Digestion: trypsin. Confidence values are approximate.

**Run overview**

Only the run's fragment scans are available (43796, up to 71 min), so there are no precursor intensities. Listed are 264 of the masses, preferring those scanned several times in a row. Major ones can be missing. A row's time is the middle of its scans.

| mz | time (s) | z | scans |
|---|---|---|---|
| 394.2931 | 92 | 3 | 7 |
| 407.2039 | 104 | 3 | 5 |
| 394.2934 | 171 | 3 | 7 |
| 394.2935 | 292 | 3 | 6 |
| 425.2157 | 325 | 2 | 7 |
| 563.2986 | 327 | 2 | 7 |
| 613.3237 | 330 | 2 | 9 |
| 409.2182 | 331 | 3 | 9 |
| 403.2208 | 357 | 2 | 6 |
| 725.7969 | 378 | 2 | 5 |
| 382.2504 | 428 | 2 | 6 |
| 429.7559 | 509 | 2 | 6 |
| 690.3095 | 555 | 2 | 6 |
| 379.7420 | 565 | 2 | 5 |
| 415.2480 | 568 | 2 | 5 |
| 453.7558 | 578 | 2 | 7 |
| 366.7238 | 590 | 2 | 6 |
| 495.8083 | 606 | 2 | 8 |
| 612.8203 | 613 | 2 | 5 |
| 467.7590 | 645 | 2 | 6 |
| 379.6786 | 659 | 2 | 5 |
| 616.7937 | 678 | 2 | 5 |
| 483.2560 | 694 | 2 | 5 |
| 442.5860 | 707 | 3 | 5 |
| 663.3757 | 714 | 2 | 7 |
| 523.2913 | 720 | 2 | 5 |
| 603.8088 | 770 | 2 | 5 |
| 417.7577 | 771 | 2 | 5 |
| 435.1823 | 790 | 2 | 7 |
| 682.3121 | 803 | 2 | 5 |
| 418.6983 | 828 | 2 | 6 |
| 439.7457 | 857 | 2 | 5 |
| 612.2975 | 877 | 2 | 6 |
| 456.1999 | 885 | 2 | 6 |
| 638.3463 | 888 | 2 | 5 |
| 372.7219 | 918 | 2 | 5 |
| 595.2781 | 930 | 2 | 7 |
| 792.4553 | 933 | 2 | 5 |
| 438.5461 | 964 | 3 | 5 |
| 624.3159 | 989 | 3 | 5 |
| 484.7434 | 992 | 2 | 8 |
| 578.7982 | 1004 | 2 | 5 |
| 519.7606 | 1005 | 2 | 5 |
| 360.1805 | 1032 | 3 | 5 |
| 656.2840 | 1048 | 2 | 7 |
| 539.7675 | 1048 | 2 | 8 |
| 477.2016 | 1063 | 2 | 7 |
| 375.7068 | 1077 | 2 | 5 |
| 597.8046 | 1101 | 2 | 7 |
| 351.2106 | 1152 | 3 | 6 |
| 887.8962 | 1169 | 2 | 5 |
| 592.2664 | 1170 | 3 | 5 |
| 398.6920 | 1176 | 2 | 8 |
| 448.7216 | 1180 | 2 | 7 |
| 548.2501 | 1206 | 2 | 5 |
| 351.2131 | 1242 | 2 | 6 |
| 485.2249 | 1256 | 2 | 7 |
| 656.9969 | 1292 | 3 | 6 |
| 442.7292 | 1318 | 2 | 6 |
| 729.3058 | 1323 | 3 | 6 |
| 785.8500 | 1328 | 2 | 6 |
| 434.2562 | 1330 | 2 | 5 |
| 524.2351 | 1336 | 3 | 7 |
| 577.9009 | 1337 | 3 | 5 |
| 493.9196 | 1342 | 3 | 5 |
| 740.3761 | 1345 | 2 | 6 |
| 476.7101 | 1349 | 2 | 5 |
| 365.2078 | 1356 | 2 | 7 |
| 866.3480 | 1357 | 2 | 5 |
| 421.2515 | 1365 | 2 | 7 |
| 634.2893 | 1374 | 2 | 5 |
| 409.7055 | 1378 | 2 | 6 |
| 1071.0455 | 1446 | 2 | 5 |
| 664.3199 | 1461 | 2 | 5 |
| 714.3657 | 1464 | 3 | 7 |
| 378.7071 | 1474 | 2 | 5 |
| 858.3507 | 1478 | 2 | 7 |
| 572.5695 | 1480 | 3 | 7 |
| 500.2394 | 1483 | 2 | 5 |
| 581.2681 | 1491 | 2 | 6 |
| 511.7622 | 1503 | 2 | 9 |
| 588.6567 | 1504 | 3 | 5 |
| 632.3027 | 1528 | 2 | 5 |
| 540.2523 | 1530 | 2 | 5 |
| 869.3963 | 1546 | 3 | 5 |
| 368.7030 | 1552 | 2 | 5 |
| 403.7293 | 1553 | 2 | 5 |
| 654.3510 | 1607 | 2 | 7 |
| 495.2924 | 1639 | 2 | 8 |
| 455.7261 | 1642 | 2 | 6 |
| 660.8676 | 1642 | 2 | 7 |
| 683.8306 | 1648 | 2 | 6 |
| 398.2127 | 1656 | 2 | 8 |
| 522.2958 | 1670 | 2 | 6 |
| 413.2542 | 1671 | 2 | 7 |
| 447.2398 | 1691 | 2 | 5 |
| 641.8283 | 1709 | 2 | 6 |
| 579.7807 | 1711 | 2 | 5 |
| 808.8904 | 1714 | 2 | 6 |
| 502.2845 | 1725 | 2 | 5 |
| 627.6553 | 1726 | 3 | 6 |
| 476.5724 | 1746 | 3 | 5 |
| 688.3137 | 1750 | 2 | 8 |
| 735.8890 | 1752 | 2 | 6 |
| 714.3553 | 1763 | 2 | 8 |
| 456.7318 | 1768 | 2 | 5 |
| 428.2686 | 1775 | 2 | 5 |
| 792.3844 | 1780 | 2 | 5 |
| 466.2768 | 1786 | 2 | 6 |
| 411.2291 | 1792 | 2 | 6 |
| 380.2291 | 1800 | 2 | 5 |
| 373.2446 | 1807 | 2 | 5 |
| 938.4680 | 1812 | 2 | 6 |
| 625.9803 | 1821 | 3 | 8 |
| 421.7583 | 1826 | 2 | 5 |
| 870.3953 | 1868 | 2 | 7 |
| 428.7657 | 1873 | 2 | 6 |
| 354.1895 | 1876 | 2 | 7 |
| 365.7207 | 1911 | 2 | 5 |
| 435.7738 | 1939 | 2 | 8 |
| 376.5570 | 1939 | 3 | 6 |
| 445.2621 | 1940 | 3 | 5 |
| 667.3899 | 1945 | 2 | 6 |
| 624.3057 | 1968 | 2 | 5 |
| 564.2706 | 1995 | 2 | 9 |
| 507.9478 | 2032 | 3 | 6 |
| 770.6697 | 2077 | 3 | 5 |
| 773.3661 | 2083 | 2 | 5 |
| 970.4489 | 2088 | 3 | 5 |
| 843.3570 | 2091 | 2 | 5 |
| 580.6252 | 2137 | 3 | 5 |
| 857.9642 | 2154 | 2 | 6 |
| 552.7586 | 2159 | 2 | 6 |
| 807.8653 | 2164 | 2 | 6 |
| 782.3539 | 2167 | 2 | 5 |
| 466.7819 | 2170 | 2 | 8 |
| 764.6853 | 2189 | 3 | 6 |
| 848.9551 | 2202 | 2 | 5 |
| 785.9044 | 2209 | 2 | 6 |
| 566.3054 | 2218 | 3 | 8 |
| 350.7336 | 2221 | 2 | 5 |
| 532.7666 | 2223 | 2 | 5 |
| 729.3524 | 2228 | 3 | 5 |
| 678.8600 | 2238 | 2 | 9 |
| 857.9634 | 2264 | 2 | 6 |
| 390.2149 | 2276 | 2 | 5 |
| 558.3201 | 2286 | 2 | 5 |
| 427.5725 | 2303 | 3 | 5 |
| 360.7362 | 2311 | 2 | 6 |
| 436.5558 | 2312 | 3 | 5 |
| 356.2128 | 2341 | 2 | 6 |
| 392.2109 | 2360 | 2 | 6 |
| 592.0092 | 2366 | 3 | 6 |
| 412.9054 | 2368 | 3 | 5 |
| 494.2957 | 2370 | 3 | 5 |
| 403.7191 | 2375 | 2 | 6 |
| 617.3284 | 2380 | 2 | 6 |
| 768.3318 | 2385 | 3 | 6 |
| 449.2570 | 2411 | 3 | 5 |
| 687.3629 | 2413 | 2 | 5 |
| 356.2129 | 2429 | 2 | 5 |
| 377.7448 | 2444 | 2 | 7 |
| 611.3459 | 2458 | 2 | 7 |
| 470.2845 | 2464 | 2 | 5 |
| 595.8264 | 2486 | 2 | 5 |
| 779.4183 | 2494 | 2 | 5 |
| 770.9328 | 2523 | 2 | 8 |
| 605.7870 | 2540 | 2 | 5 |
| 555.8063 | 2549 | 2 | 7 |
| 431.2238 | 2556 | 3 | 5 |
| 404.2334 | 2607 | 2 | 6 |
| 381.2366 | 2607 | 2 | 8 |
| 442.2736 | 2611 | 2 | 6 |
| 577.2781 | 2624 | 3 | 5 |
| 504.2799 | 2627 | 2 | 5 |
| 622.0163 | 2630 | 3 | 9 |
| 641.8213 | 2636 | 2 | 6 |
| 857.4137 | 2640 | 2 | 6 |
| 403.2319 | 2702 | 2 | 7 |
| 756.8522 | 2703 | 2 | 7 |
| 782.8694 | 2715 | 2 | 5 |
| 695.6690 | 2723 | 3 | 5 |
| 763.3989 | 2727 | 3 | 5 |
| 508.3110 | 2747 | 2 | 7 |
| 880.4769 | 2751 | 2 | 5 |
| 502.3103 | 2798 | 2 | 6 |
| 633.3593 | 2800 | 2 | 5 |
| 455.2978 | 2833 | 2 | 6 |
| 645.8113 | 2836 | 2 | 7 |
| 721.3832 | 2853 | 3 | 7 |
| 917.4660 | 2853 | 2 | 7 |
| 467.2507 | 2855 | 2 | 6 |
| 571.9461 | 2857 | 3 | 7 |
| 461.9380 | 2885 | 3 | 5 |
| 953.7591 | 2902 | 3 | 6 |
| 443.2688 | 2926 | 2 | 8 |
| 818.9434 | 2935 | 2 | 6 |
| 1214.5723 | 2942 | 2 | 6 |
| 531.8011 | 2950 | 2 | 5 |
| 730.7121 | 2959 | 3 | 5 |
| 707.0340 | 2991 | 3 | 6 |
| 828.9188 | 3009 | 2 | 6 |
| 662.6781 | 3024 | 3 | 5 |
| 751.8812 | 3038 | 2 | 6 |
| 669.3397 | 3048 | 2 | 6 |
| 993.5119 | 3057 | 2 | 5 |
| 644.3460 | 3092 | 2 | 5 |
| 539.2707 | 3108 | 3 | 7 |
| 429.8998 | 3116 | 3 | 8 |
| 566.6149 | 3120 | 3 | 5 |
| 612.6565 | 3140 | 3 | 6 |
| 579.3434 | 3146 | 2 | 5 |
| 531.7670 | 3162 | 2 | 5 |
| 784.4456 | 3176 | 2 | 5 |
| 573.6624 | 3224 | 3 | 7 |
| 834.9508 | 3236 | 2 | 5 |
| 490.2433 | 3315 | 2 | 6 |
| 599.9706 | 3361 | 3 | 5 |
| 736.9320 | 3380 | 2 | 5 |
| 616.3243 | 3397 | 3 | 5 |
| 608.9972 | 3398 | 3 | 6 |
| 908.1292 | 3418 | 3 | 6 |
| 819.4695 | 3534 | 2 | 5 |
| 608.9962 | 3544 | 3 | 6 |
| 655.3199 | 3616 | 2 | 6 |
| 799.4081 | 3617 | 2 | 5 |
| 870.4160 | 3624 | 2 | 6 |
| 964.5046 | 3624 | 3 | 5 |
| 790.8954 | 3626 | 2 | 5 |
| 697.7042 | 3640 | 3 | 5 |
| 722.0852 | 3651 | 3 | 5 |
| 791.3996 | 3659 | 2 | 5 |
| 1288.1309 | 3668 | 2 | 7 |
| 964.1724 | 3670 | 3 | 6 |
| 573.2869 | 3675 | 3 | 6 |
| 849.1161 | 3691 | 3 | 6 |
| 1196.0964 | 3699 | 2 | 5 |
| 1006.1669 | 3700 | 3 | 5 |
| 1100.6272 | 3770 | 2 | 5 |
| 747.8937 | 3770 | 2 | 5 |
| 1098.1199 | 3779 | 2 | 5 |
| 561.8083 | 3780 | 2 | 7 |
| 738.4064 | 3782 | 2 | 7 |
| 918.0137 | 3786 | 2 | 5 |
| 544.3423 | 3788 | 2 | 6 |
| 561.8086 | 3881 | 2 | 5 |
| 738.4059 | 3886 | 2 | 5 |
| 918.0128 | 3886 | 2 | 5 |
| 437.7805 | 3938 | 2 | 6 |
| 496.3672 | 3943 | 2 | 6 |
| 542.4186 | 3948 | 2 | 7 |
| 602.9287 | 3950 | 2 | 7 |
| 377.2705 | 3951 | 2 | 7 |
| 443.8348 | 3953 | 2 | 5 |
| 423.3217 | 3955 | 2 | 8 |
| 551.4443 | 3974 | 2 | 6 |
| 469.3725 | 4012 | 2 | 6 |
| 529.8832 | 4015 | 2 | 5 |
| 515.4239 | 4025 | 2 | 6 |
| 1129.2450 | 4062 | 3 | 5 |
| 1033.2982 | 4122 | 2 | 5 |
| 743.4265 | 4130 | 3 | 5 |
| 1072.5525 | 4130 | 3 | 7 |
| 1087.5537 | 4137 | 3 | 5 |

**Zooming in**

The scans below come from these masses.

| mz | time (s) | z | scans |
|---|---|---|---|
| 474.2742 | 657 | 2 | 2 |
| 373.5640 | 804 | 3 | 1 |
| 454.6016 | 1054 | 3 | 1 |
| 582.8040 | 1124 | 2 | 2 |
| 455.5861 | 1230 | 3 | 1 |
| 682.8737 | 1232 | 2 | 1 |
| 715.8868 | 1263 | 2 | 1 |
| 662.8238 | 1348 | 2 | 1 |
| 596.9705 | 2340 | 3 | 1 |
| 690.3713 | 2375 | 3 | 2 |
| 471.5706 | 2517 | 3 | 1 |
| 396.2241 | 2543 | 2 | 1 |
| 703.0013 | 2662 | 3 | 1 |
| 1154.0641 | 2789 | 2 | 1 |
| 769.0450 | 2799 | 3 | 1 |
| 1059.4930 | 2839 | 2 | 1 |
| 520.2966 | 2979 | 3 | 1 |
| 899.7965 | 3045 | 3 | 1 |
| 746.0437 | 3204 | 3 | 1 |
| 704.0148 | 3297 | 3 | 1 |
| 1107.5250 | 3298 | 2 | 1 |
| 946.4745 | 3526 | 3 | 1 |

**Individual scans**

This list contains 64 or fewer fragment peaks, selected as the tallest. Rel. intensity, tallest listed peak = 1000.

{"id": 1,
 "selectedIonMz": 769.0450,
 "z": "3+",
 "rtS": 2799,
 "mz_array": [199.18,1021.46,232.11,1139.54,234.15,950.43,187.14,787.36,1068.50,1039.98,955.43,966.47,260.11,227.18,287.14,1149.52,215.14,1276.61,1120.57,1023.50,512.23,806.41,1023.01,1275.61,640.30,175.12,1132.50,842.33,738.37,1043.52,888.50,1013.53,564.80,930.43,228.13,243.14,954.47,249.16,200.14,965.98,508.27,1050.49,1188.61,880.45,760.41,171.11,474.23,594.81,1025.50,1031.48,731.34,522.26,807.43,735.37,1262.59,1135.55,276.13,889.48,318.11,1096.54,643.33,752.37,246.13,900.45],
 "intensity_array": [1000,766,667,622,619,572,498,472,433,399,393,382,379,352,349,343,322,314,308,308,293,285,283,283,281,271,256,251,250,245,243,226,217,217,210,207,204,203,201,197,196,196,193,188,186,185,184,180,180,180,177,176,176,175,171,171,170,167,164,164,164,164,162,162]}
Top candidate: IIGDHTDKYIQAYFQYDSK [firm, 99%]
Ion assignments: 234.15: y2, 512.23: y4, 640.30: y5, 787.36: y6, 950.43: y7, 1021.46: y8, 1149.52: y9, 1039.98: y17^2, 227.18: b2, 880.45: b8, 1043.52: b9, 522.26: b9^2, 1132.50: y9-NH3, 1025.50: b9-H2O, 199.18: a2
Likely interfering peptide: TANIALIC[Carbamidomethyl]YADGEK, 2+, precursor 769.88. Ions: 287.14: b3, 955.43: y8, 1068.50: y9, 1139.54: y10

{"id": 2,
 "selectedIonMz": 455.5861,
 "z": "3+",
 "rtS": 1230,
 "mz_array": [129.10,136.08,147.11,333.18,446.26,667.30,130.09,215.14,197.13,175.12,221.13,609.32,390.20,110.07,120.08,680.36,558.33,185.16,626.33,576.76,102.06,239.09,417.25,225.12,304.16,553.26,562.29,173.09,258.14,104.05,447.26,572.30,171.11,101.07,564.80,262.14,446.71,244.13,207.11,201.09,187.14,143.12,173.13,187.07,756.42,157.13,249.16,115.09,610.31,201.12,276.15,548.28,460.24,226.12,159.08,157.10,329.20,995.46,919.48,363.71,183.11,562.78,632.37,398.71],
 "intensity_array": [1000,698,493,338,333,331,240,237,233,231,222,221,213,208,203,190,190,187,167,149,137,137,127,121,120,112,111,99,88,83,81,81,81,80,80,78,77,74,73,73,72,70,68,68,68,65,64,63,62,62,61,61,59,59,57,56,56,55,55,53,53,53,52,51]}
Top candidate: LKKDAEAYLGEK [firm, 99%]
Ion assignments: 147.11: y1, 276.15: y2, 333.18: y3, 446.26: y4, 609.32: y5, 680.36: y6, 995.46: y9, 562.29: y10^2, 626.33: y11^2, 756.42: b7, 919.48: b8, 460.24: b8^2, 129.10: y1-H2O, 130.09: y1-NH3, 258.14: y2-H2O, 102.06: imm E, 136.08: imm Y

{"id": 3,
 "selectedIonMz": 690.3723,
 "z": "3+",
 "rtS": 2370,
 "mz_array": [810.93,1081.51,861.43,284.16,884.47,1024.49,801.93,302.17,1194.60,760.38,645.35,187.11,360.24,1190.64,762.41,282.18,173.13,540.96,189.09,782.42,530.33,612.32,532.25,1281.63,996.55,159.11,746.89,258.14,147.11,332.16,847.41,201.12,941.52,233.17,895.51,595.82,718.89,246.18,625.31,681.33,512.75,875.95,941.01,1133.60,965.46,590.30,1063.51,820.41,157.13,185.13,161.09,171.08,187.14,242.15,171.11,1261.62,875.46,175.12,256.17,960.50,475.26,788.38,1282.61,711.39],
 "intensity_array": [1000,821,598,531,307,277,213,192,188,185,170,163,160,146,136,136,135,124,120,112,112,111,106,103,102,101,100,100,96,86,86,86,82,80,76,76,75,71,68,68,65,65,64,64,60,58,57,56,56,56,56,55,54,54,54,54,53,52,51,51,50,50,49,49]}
Top candidate: STIFPSFVGHTIAVHDGRK [firm, 99%]
Ion assignments: 147.11: y1, 360.24: y3, 475.26: y4, 612.32: y5, 711.39: y6, 782.42: y7, 895.51: y8, 996.55: y9, 1133.60: y10, 1190.64: y11, 595.82: y11^2, 645.35: y12^2, 718.89: y13^2, 762.41: y14^2, 810.93: y15^2, 884.47: y16^2, 941.01: y17^2, 189.09: b2, 302.17: b3, 801.93: y15-H2O^2, 875.46: y16-H2O^2, 875.95: y16-NH3^2, 171.08: b2-H2O, 284.16: b3-H2O, 161.09: a2, 157.13: internal IA-CO, 171.11: internal AV, 185.13: internal IA, 332.16: internal FPS, 625.31: internal PSFVGH, 941.52: y17^2 iso1

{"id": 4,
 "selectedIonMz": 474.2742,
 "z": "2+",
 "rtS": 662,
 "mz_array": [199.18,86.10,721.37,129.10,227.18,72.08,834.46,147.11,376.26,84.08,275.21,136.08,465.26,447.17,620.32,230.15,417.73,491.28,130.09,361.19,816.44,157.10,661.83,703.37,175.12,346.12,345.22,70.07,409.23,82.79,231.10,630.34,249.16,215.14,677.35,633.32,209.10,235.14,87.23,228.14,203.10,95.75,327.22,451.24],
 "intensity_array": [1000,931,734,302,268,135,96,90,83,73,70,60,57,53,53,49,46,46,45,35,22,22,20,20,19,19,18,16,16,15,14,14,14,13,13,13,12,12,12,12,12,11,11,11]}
Top candidate: IITEDTKK [firm, 99%]
Ion assignments: 147.11: y1, 275.21: y2, 376.26: y3, 491.28: y4, 620.32: y5, 721.37: y6, 361.19: y6^2, 834.46: y7, 417.73: y7^2, 227.18: b2, 129.10: y1-H2O, 130.09: y1-NH3, 703.37: y6-H2O, 816.44: y7-H2O, 199.18: a2, 203.10: internal TE-CO, 215.14: internal IT, 230.15: internal TK, 231.10: internal TE, 346.12: internal TED, 447.17: internal TEDT, 84.08: imm K-NH3, 86.10: imm L/I

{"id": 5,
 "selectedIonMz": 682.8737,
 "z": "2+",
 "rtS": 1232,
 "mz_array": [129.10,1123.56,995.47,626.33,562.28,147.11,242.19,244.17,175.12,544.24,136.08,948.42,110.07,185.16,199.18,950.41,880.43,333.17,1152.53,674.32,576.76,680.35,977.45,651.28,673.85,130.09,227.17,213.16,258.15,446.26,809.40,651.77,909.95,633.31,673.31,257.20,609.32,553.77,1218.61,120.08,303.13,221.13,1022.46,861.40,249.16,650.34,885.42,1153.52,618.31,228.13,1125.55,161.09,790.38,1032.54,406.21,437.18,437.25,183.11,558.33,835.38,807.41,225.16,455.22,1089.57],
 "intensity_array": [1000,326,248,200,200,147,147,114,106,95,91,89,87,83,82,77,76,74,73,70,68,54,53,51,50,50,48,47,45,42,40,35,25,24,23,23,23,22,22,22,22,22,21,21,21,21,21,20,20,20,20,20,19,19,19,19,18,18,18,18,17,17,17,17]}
Same neutral mass as scan 2, at another charge and at about the same time. The peaks in common include scan 2's y1, y3, y4, y5, y6, y9, y10^2 and y11^2.
Top candidate: LKKDAEAYLGEK [firm, 99%]
Ion assignments: 147.11: y1, 333.17: y3, 446.26: y4, 609.32: y5, 680.35: y6, 809.40: y7, 880.43: y8, 995.47: y9, 1123.56: y10, 562.28: y10^2, 626.33: y11^2, 242.19: b2, 129.10: y1-H2O, 130.09: y1-NH3, 258.15: y2-H2O, 977.45: y9-H2O, 553.77: y10-NH3^2, 225.16: b2-NH3, 257.20: internal KK, 136.08: imm Y

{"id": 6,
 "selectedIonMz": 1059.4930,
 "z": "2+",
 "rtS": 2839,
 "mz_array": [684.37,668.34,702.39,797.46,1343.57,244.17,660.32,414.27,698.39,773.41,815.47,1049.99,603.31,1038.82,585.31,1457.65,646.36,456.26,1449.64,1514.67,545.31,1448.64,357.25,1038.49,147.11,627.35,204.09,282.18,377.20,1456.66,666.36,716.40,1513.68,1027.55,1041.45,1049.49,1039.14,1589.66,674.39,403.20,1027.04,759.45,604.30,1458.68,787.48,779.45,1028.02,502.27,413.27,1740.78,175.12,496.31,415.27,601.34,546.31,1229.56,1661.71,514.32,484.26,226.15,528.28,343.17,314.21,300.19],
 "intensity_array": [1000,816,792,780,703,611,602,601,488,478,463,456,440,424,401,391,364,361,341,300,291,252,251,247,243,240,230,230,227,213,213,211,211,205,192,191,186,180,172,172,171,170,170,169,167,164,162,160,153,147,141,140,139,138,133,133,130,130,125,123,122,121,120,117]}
Top candidate: RGEIPDGWEGMDIGPETEK with an M+2 precursor [good, 90%]
Ion assignments: 147.11: y1, 377.20: y3, 660.32: y6, 773.41: y7, 1448.64: y13, 343.17: b3, 456.26: b4, 668.34: b6, 1343.57: b12, 1456.66: b13, 1513.68: b14, 1049.49: precursor-H2O^2, 1049.99: precursor-NH3^2, 1449.64: y13 iso1, 1457.65: b13 iso1, 1514.67: b14 iso1

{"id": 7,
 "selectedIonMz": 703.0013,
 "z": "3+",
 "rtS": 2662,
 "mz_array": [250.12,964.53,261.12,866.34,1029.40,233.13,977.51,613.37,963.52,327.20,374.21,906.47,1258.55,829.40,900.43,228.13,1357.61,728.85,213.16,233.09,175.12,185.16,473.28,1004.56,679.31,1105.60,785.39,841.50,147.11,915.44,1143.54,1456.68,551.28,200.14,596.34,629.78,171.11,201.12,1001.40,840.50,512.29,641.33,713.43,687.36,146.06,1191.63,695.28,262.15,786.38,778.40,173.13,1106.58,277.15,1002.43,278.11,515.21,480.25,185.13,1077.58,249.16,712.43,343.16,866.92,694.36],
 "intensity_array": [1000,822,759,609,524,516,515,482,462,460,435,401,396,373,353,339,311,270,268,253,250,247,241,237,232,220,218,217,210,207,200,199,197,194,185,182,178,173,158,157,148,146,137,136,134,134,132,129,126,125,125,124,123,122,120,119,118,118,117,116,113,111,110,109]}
Top candidate: NYPYIVVDNEAGMEHISR [firm, 99%]
Ion assignments: 175.12: y1, 262.15: y2, 512.29: y4, 641.33: y5, 829.40: y7, 900.43: y8, 1143.54: y10, 1258.55: y11, 629.78: y11^2, 1357.61: y12, 679.31: y12^2, 1456.68: y13, 728.85: y13^2, 785.39: y14^2, 866.92: y15^2, 915.44: y16^2, 278.11: b2, 250.12: a2, 374.21: internal PYI, 473.28: internal PYIV

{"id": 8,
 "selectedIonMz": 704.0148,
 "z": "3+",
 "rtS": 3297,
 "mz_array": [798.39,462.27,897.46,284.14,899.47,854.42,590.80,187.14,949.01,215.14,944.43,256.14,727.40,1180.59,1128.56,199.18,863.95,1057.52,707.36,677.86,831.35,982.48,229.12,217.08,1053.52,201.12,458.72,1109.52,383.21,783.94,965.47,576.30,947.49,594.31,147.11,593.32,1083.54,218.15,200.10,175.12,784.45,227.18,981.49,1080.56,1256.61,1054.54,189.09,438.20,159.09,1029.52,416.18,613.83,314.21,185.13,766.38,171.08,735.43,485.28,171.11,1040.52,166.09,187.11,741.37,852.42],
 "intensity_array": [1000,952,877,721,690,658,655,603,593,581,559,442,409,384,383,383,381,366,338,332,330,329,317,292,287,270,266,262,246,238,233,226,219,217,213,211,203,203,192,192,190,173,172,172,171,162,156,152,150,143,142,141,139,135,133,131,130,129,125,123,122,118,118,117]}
Top candidate: TDEEARELLAQFNMPFAK [firm, 99%]
Ion assignments: 147.11: y1, 218.15: y2, 462.27: y4, 593.32: y5, 707.36: y6, 854.42: y7, 982.48: y8, 1053.52: y9, 947.49: y16^2, 217.08: b2, 831.35: b7, 416.18: b7^2, 944.43: b8, 1057.52: b9, 1128.56: b10, 1256.61: b11, 201.12: y2-NH3, 965.47: y8-NH3, 189.09: a2, 1029.52: a9

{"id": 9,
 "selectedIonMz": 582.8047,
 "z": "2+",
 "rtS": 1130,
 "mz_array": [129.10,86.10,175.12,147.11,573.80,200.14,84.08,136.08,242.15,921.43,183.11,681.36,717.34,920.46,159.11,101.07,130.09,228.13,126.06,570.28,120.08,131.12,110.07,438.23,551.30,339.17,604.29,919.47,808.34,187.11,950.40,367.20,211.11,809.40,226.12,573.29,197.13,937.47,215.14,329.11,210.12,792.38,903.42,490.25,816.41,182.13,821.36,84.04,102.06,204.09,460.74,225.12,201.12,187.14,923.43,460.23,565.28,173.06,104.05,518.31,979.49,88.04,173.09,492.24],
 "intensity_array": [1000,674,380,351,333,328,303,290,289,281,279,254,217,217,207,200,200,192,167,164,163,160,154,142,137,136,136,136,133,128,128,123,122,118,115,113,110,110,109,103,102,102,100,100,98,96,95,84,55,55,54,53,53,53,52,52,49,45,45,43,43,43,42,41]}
Top candidate: QVQQGSVAGYK [firm, 99%]
Ion assignments: 147.11: y1, 367.20: y3, 438.23: y4, 681.36: y7, 809.40: y8, 937.47: y9, 228.13: b2, 129.10: y1-H2O, 130.09: y1-NH3, 792.38: y8-NH3, 919.47: y9-H2O, 920.46: y9-NH3, 460.23: y9-H2O^2, 460.74: y9-NH3^2, 210.12: b2-H2O, 211.11: b2-NH3, 339.17: b3-NH3, 101.07: a1, 200.14: a2, 573.80: precursor-H2O^2, 84.04: imm Q-NH3, 84.08: imm K-NH3, 136.08: imm Y

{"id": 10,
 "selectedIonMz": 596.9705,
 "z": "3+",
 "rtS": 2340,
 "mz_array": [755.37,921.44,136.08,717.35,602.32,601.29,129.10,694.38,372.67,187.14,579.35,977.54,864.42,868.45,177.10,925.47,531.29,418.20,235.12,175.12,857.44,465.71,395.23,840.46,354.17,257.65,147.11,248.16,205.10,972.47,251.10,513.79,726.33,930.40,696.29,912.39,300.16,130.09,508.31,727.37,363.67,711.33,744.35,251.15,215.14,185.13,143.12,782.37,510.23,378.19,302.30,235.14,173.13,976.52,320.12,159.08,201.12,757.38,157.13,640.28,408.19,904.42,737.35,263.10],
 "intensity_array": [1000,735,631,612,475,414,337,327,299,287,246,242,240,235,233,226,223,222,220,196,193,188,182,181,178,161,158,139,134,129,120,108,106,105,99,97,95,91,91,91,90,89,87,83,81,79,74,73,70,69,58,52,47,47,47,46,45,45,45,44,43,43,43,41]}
Top candidate: VRESEPGIGFDALNER [good, 90%]
Ion assignments: 175.12: y1, 418.20: y3, 531.29: y4, 602.32: y5, 717.35: y6, 864.42: y7, 921.44: y8, 601.29: b5, 755.37: b7, 378.19: b7^2, 868.45: b8, 925.47: b9, 904.42: y8-NH3, 737.35: b7-H2O, 727.37: a7, 157.13: internal AL-CO, 177.10: internal GF-CO, 185.13: internal AL, 205.10: internal GF, 263.10: internal FD, 300.16: internal DAL, 320.12: internal GFD

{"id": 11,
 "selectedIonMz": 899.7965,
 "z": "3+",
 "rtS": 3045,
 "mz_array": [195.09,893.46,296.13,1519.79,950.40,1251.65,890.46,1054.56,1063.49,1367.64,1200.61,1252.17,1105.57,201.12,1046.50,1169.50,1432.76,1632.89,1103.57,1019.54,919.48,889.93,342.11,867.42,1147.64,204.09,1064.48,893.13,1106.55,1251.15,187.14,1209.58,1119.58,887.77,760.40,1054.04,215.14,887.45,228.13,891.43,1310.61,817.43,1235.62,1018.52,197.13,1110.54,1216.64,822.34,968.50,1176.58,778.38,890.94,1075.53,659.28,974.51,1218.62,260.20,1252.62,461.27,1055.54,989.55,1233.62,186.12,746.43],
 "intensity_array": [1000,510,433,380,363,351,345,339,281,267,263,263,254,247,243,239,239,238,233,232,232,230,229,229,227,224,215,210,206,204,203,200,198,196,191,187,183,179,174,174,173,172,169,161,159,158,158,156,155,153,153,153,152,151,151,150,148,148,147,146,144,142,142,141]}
Top candidate: GHTYEAYQILSGDLSADKATLSNIK with an M+2 precursor [firm, 99%]
Ion assignments: 260.20: y2, 461.27: y4, 746.43: y7, 989.55: y9, 1147.64: y11, 1432.76: y14, 1519.79: y15, 760.40: y15^2, 1632.89: y16, 1054.56: y20^2, 1200.61: y22^2, 1251.15: y23^2, 195.09: b2, 296.13: b3, 659.28: b6, 822.34: b7, 950.40: b8, 1063.49: b9, 1176.58: b10, 1209.58: b23-H2O^2, 893.13: precursor-H2O^3, 893.46: precursor-NH3^3, 187.14: internal TL-CO, 197.13: internal TL-H2O, 201.12: internal LS, 215.14: internal TL, 228.13: internal NI, 1251.65: y23^2 iso1

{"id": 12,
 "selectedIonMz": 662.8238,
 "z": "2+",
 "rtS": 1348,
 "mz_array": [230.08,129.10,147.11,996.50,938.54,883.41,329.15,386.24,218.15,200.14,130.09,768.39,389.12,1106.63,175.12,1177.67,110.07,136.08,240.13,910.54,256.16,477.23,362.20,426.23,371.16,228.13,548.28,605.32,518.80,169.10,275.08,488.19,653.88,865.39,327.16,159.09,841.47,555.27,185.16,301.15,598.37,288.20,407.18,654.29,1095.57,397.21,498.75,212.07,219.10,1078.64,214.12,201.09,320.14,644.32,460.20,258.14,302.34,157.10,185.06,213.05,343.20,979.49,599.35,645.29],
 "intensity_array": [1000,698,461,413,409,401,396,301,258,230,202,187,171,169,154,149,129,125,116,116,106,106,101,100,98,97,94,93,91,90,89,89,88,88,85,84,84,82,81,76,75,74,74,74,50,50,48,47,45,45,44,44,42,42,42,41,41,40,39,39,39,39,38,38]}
Top candidate: DNVIDYKDTNK [firm, 99%]
Ion assignments: 147.11: y1, 362.20: y3, 477.23: y4, 768.39: y6, 883.41: y7, 996.50: y8, 498.75: y8^2, 1095.57: y9, 230.08: b2, 329.15: b3, 129.10: y1-H2O, 130.09: y1-NH3, 212.07: b2-H2O, 213.05: b2-NH3, 301.15: a3, 214.12: internal NV, 136.08: imm Y

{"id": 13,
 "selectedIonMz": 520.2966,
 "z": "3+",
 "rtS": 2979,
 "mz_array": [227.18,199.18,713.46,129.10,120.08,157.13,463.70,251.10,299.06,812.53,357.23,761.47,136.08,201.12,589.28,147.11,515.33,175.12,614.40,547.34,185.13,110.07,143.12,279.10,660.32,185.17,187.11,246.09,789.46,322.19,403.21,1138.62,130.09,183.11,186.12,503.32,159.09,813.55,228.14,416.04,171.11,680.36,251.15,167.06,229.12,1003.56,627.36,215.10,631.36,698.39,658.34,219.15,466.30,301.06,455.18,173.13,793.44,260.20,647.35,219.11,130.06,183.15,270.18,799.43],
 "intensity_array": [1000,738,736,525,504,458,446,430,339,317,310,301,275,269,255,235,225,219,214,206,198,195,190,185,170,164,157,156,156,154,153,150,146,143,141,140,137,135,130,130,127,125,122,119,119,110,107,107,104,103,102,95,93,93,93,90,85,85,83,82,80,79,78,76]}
Top candidate: VALHPEITASFFVK [good, 90%]
Ion assignments: 147.11: y1, 627.36: y5, 698.39: y6, 799.43: y7, 1138.62: y10, 171.11: b2, 647.35: b6, 129.10: y1-H2O, 130.09: y1-NH3, 143.12: a2, 110.07: imm H, 120.08: imm F

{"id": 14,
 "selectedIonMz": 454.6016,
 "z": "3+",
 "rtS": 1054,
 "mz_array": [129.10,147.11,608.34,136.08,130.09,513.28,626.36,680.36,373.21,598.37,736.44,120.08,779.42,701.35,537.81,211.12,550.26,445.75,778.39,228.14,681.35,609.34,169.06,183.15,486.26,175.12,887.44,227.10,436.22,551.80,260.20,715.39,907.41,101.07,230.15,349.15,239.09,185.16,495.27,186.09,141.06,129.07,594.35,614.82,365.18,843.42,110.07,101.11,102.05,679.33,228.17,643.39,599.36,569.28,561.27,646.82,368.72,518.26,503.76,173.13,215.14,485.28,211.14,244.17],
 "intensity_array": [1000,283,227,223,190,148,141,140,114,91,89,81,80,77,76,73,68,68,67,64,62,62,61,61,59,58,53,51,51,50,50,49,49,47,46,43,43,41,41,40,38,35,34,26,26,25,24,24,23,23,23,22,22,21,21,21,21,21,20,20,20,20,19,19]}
Top candidate: ARPSTLKGQYLK [firm, 99%]
Ion assignments: 147.11: y1, 260.20: y2, 608.34: y5, 736.44: y6, 368.72: y6^2, 228.14: b2, 513.28: b5, 626.36: b6, 551.80: b10^2, 129.10: y1-H2O, 130.09: y1-NH3, 211.12: b2-NH3, 495.27: b5-H2O, 609.34: b6-NH3, 485.28: a5, 598.37: a6, 349.15: internal GQY, 101.07: imm Q, 101.11: imm K, 136.08: imm Y

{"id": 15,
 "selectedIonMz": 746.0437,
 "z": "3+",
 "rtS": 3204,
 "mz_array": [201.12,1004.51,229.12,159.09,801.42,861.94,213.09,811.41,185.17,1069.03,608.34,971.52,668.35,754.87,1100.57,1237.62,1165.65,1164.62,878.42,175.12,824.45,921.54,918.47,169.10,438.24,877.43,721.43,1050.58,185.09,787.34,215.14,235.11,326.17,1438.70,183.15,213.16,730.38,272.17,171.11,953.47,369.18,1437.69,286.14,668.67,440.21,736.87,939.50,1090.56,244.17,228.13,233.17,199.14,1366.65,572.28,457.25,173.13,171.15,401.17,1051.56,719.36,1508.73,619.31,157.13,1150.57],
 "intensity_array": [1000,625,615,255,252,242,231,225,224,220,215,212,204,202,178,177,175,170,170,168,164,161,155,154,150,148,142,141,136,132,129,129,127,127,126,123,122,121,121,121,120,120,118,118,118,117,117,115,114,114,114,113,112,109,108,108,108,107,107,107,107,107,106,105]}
Top candidate: VEGDLTLAAEHEFGVYASTVK [firm, 99%]
Ion assignments: 668.35: y6, 824.45: y8, 971.52: y9, 1100.57: y10, 1237.62: y11, 619.31: y11^2, 1366.65: y12, 1437.69: y13, 719.36: y13^2, 1508.73: y14, 754.87: y14^2, 811.41: y15^2, 861.94: y16^2, 918.47: y17^2, 1004.51: y19^2, 1069.03: y20^2, 229.12: b2, 286.14: b3, 401.17: b4, 326.17: y6-NH3^2, 201.12: a2, 215.14: internal LT, 235.11: internal YA, 1438.70: y13 iso1

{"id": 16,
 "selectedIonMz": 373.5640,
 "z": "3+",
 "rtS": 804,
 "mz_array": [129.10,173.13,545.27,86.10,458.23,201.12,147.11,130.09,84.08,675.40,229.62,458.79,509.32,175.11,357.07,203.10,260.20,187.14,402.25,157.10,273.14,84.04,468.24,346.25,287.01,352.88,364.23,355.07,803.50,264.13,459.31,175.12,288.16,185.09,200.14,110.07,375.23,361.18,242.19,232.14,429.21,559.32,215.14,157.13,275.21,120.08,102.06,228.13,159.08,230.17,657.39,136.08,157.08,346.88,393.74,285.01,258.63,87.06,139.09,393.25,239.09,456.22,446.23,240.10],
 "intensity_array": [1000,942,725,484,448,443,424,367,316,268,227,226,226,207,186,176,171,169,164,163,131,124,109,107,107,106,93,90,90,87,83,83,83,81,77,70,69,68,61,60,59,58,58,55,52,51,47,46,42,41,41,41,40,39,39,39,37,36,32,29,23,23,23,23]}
Top candidate: TTLKSELAKK [firm, 99%]
Ion assignments: 147.11: y1, 275.21: y2, 346.25: y3, 230.17: y4^2, 675.40: y6, 803.50: y7, 402.25: y7^2, 458.79: y8^2, 509.32: y9^2, 203.10: b2, 129.10: y1-H2O, 130.09: y1-NH3, 657.39: y6-H2O, 393.25: y7-H2O^2, 393.74: y7-NH3^2, 185.09: b2-H2O, 175.11: a2, 84.04: imm E-H2O, 84.08: imm K-NH3, 86.10: imm L/I, 102.06: imm E

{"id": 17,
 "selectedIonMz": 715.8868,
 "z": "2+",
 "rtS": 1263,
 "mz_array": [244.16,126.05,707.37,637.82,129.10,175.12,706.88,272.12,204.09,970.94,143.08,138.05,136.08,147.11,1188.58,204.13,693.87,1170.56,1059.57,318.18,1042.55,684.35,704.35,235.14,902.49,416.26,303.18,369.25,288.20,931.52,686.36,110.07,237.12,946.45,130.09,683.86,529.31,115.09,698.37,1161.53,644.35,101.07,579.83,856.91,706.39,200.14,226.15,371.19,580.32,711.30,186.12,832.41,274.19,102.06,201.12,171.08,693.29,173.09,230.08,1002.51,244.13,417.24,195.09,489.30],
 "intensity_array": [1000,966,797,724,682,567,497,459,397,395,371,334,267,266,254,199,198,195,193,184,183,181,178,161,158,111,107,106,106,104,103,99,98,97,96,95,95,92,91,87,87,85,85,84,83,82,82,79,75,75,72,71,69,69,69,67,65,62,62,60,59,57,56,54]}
Top candidate: AAEVQDGKITVNGK with an M+1 precursor [firm, 99%]
Ion assignments: 147.11: y1, 204.13: y2, 318.18: y3, 417.24: y4, 931.52: y9, 1059.57: y10, 579.83: y11^2, 644.35: y12^2, 143.08: b2, 272.12: b3, 371.19: b4, 129.10: y1-H2O, 130.09: y1-NH3, 186.12: y2-H2O, 1042.55: y10-NH3, 115.09: a2, 706.88: precursor-NH3^2, 101.07: imm Q, 102.06: imm E

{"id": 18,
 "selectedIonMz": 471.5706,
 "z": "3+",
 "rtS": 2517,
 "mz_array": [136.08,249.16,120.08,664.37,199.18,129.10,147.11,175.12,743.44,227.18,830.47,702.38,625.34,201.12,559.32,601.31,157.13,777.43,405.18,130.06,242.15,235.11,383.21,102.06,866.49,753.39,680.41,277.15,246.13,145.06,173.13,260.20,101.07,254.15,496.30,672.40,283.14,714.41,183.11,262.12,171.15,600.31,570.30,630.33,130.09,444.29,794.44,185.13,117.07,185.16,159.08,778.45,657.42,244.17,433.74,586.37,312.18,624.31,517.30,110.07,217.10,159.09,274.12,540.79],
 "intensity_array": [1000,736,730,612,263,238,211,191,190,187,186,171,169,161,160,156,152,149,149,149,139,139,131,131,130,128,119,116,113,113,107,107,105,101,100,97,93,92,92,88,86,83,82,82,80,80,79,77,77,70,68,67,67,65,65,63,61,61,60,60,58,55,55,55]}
Top candidate: SGEC[Carbamidomethyl]ILQELAHR [good, 90%]
Ion assignments: 175.12: y1, 312.18: y2, 383.21: y3, 496.30: y4, 625.34: y5, 753.39: y6, 866.49: y7, 433.74: y7^2, 570.30: y9^2, 145.06: b2, 117.07: a2, 101.07: imm Q, 102.06: imm E, 110.07: imm H

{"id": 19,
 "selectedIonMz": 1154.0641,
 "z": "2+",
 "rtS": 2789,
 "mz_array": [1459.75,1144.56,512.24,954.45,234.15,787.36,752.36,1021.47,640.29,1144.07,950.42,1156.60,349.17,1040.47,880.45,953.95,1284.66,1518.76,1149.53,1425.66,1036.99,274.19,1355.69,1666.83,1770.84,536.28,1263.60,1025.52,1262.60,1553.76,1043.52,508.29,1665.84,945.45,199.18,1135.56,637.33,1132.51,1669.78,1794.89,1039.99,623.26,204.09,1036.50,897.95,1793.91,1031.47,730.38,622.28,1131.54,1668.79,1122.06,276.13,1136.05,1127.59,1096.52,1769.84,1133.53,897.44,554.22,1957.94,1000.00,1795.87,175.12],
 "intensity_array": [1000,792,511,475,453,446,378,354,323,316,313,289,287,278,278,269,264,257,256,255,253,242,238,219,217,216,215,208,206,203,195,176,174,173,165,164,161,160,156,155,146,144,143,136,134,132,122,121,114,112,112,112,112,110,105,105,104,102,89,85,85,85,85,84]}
Top candidate: IIGDHTDKYIQAYFQYDSK with an M+2 precursor [firm, 99%]
Ion assignments: 234.15: y2, 349.17: y3, 512.24: y4, 640.29: y5, 787.36: y6, 950.42: y7, 1021.47: y8, 1149.53: y9, 1262.60: y10, 1425.66: y11, 1553.76: y12, 1668.79: y13, 1769.84: y14, 953.95: y15^2, 1039.99: y17^2, 1096.52: y18^2, 536.28: b5, 637.33: b6, 752.36: b7, 880.45: b8, 1043.52: b9, 1156.60: b10, 1284.66: b11, 1355.69: b12, 1518.76: b13, 1665.84: b14, 897.44: b15^2, 1036.50: b17^2, 622.28: y5-H2O, 623.26: y5-NH3, 1132.51: y9-NH3, 1031.47: y17-NH3^2, 1025.52: b9-H2O, 199.18: a2, 508.29: a5, 1144.07: precursor-H2O^2, 1144.56: precursor-NH3^2, 276.13: internal FQ, 554.22: internal FQYD, 897.95: b15^2 iso1, 954.45: y15^2 iso1, 1263.60: y10 iso1, 1666.83: b14 iso1, 1669.78: y13 iso1, 1770.84: y14 iso1

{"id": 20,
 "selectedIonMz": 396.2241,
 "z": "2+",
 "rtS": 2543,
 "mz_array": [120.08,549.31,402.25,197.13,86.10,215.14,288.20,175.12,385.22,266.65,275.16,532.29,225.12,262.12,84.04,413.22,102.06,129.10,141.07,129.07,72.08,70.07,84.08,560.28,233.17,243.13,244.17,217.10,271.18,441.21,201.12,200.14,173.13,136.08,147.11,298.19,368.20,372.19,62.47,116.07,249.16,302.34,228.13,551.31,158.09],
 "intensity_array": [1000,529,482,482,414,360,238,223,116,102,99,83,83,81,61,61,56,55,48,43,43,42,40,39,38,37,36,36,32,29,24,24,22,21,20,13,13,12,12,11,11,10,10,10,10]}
Top candidate: no reliable match

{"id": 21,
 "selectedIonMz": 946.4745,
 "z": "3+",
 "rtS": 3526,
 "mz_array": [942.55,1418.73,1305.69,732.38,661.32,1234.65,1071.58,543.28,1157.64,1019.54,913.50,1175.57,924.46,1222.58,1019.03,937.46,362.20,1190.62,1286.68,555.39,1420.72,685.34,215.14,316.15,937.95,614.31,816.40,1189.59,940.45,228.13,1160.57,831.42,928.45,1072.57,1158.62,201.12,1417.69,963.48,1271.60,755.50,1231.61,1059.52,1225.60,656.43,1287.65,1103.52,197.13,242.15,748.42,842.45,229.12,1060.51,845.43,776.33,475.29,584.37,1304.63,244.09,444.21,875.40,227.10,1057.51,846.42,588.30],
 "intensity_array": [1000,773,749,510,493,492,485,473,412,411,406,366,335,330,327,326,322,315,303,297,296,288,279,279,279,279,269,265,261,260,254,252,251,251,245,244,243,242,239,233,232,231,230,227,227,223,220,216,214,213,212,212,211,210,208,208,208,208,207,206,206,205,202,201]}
Top candidate: SDLAGVAASDVAN[Deamidated]M[Oxidation]VIAYEPIWAIGTGK with an M+1 precursor [fair, 80%]; else SDLAGVAASDVANM[Oxidation]VIAYEPIWAIGTGK with an M+2 precursor [speculative, 10%]
Deamidation and a 13C precursor both add about 1 Da.
Ion assignments (best match): 362.20: y4, 475.29: y5, 942.55: y9, 1071.58: y10, 1234.65: y11, 1305.69: y12, 1225.60: y24^2, 316.15: b3, 444.21: b5, 543.28: b6, 614.31: b7, 685.34: b8, 1057.51: b12, 1287.65: y12-H2O, 1103.52: y21-NH3^2, 940.45: precursor-NH3^3, 228.13: internal AGV, 242.15: internal LAG

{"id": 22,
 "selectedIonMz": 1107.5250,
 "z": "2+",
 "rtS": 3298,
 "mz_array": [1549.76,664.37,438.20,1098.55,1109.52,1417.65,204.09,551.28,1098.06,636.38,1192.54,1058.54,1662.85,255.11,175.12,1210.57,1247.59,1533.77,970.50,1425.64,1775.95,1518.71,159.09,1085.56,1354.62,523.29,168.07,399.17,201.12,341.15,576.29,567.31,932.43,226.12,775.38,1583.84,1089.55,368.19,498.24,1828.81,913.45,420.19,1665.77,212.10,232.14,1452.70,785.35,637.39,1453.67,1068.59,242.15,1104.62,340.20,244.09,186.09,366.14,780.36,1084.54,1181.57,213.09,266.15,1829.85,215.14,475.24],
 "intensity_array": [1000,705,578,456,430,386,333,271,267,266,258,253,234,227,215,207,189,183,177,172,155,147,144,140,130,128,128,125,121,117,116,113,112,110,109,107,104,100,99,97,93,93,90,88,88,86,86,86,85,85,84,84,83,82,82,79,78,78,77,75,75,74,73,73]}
Top candidate: PPAGDILPNETPC[Carbamidomethyl]YITGWGR [good, 90%]
Ion assignments: 175.12: y1, 232.14: y2, 475.24: y4, 576.29: y5, 1109.52: y9, 1210.57: y10, 1453.67: y12, 266.15: b3, 438.20: b5, 551.28: b6, 664.37: b7, 420.19: b5-H2O, 523.29: a6, 636.38: a7, 226.12: internal PAG, 244.09: internal AGD, 341.15: internal PNE, 567.31: internal PAGDIL, 159.09: imm W

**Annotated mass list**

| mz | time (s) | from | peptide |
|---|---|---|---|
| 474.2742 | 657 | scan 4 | IITEDTKK |
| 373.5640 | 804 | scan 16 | TTLKSELAKK |
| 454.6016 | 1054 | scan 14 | ARPSTLKGQYLK |
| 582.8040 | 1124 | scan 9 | QVQQGSVAGYK |
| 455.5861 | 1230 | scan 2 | LKKDAEAYLGEK |
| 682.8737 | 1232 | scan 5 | LKKDAEAYLGEK |
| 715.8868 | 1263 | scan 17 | AAEVQDGKITVNGK with an M+1 precursor |
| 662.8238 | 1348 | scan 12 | DNVIDYKDTNK |
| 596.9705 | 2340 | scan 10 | VRESEPGIGFDALNER |
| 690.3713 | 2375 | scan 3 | STIFPSFVGHTIAVHDGRK |
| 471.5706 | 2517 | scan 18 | SGEC[Carbamidomethyl]ILQELAHR |
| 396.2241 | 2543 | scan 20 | not assigned |
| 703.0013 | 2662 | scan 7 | NYPYIVVDNEAGMEHISR |
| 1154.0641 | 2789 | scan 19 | IIGDHTDKYIQAYFQYDSK with an M+2 precursor |
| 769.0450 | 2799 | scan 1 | IIGDHTDKYIQAYFQYDSK |
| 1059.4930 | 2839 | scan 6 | RGEIPDGWEGMDIGPETEK with an M+2 precursor |
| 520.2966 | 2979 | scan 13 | VALHPEITASFFVK |
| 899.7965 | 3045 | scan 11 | GHTYEAYQILSGDLSADKATLSNIK with an M+2 precursor |
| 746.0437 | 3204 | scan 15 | VEGDLTLAAEHEFGVYASTVK |
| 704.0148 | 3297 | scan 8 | TDEEARELLAQFNMPFAK |
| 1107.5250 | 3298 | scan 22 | PPAGDILPNETPC[Carbamidomethyl]YITGWGR |
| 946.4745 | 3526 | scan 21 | SDLAGVAASDVAN[Deamidated]M[Oxidation]VIAYEPIWAIGTGK with an M+1 precursor (uncertain) |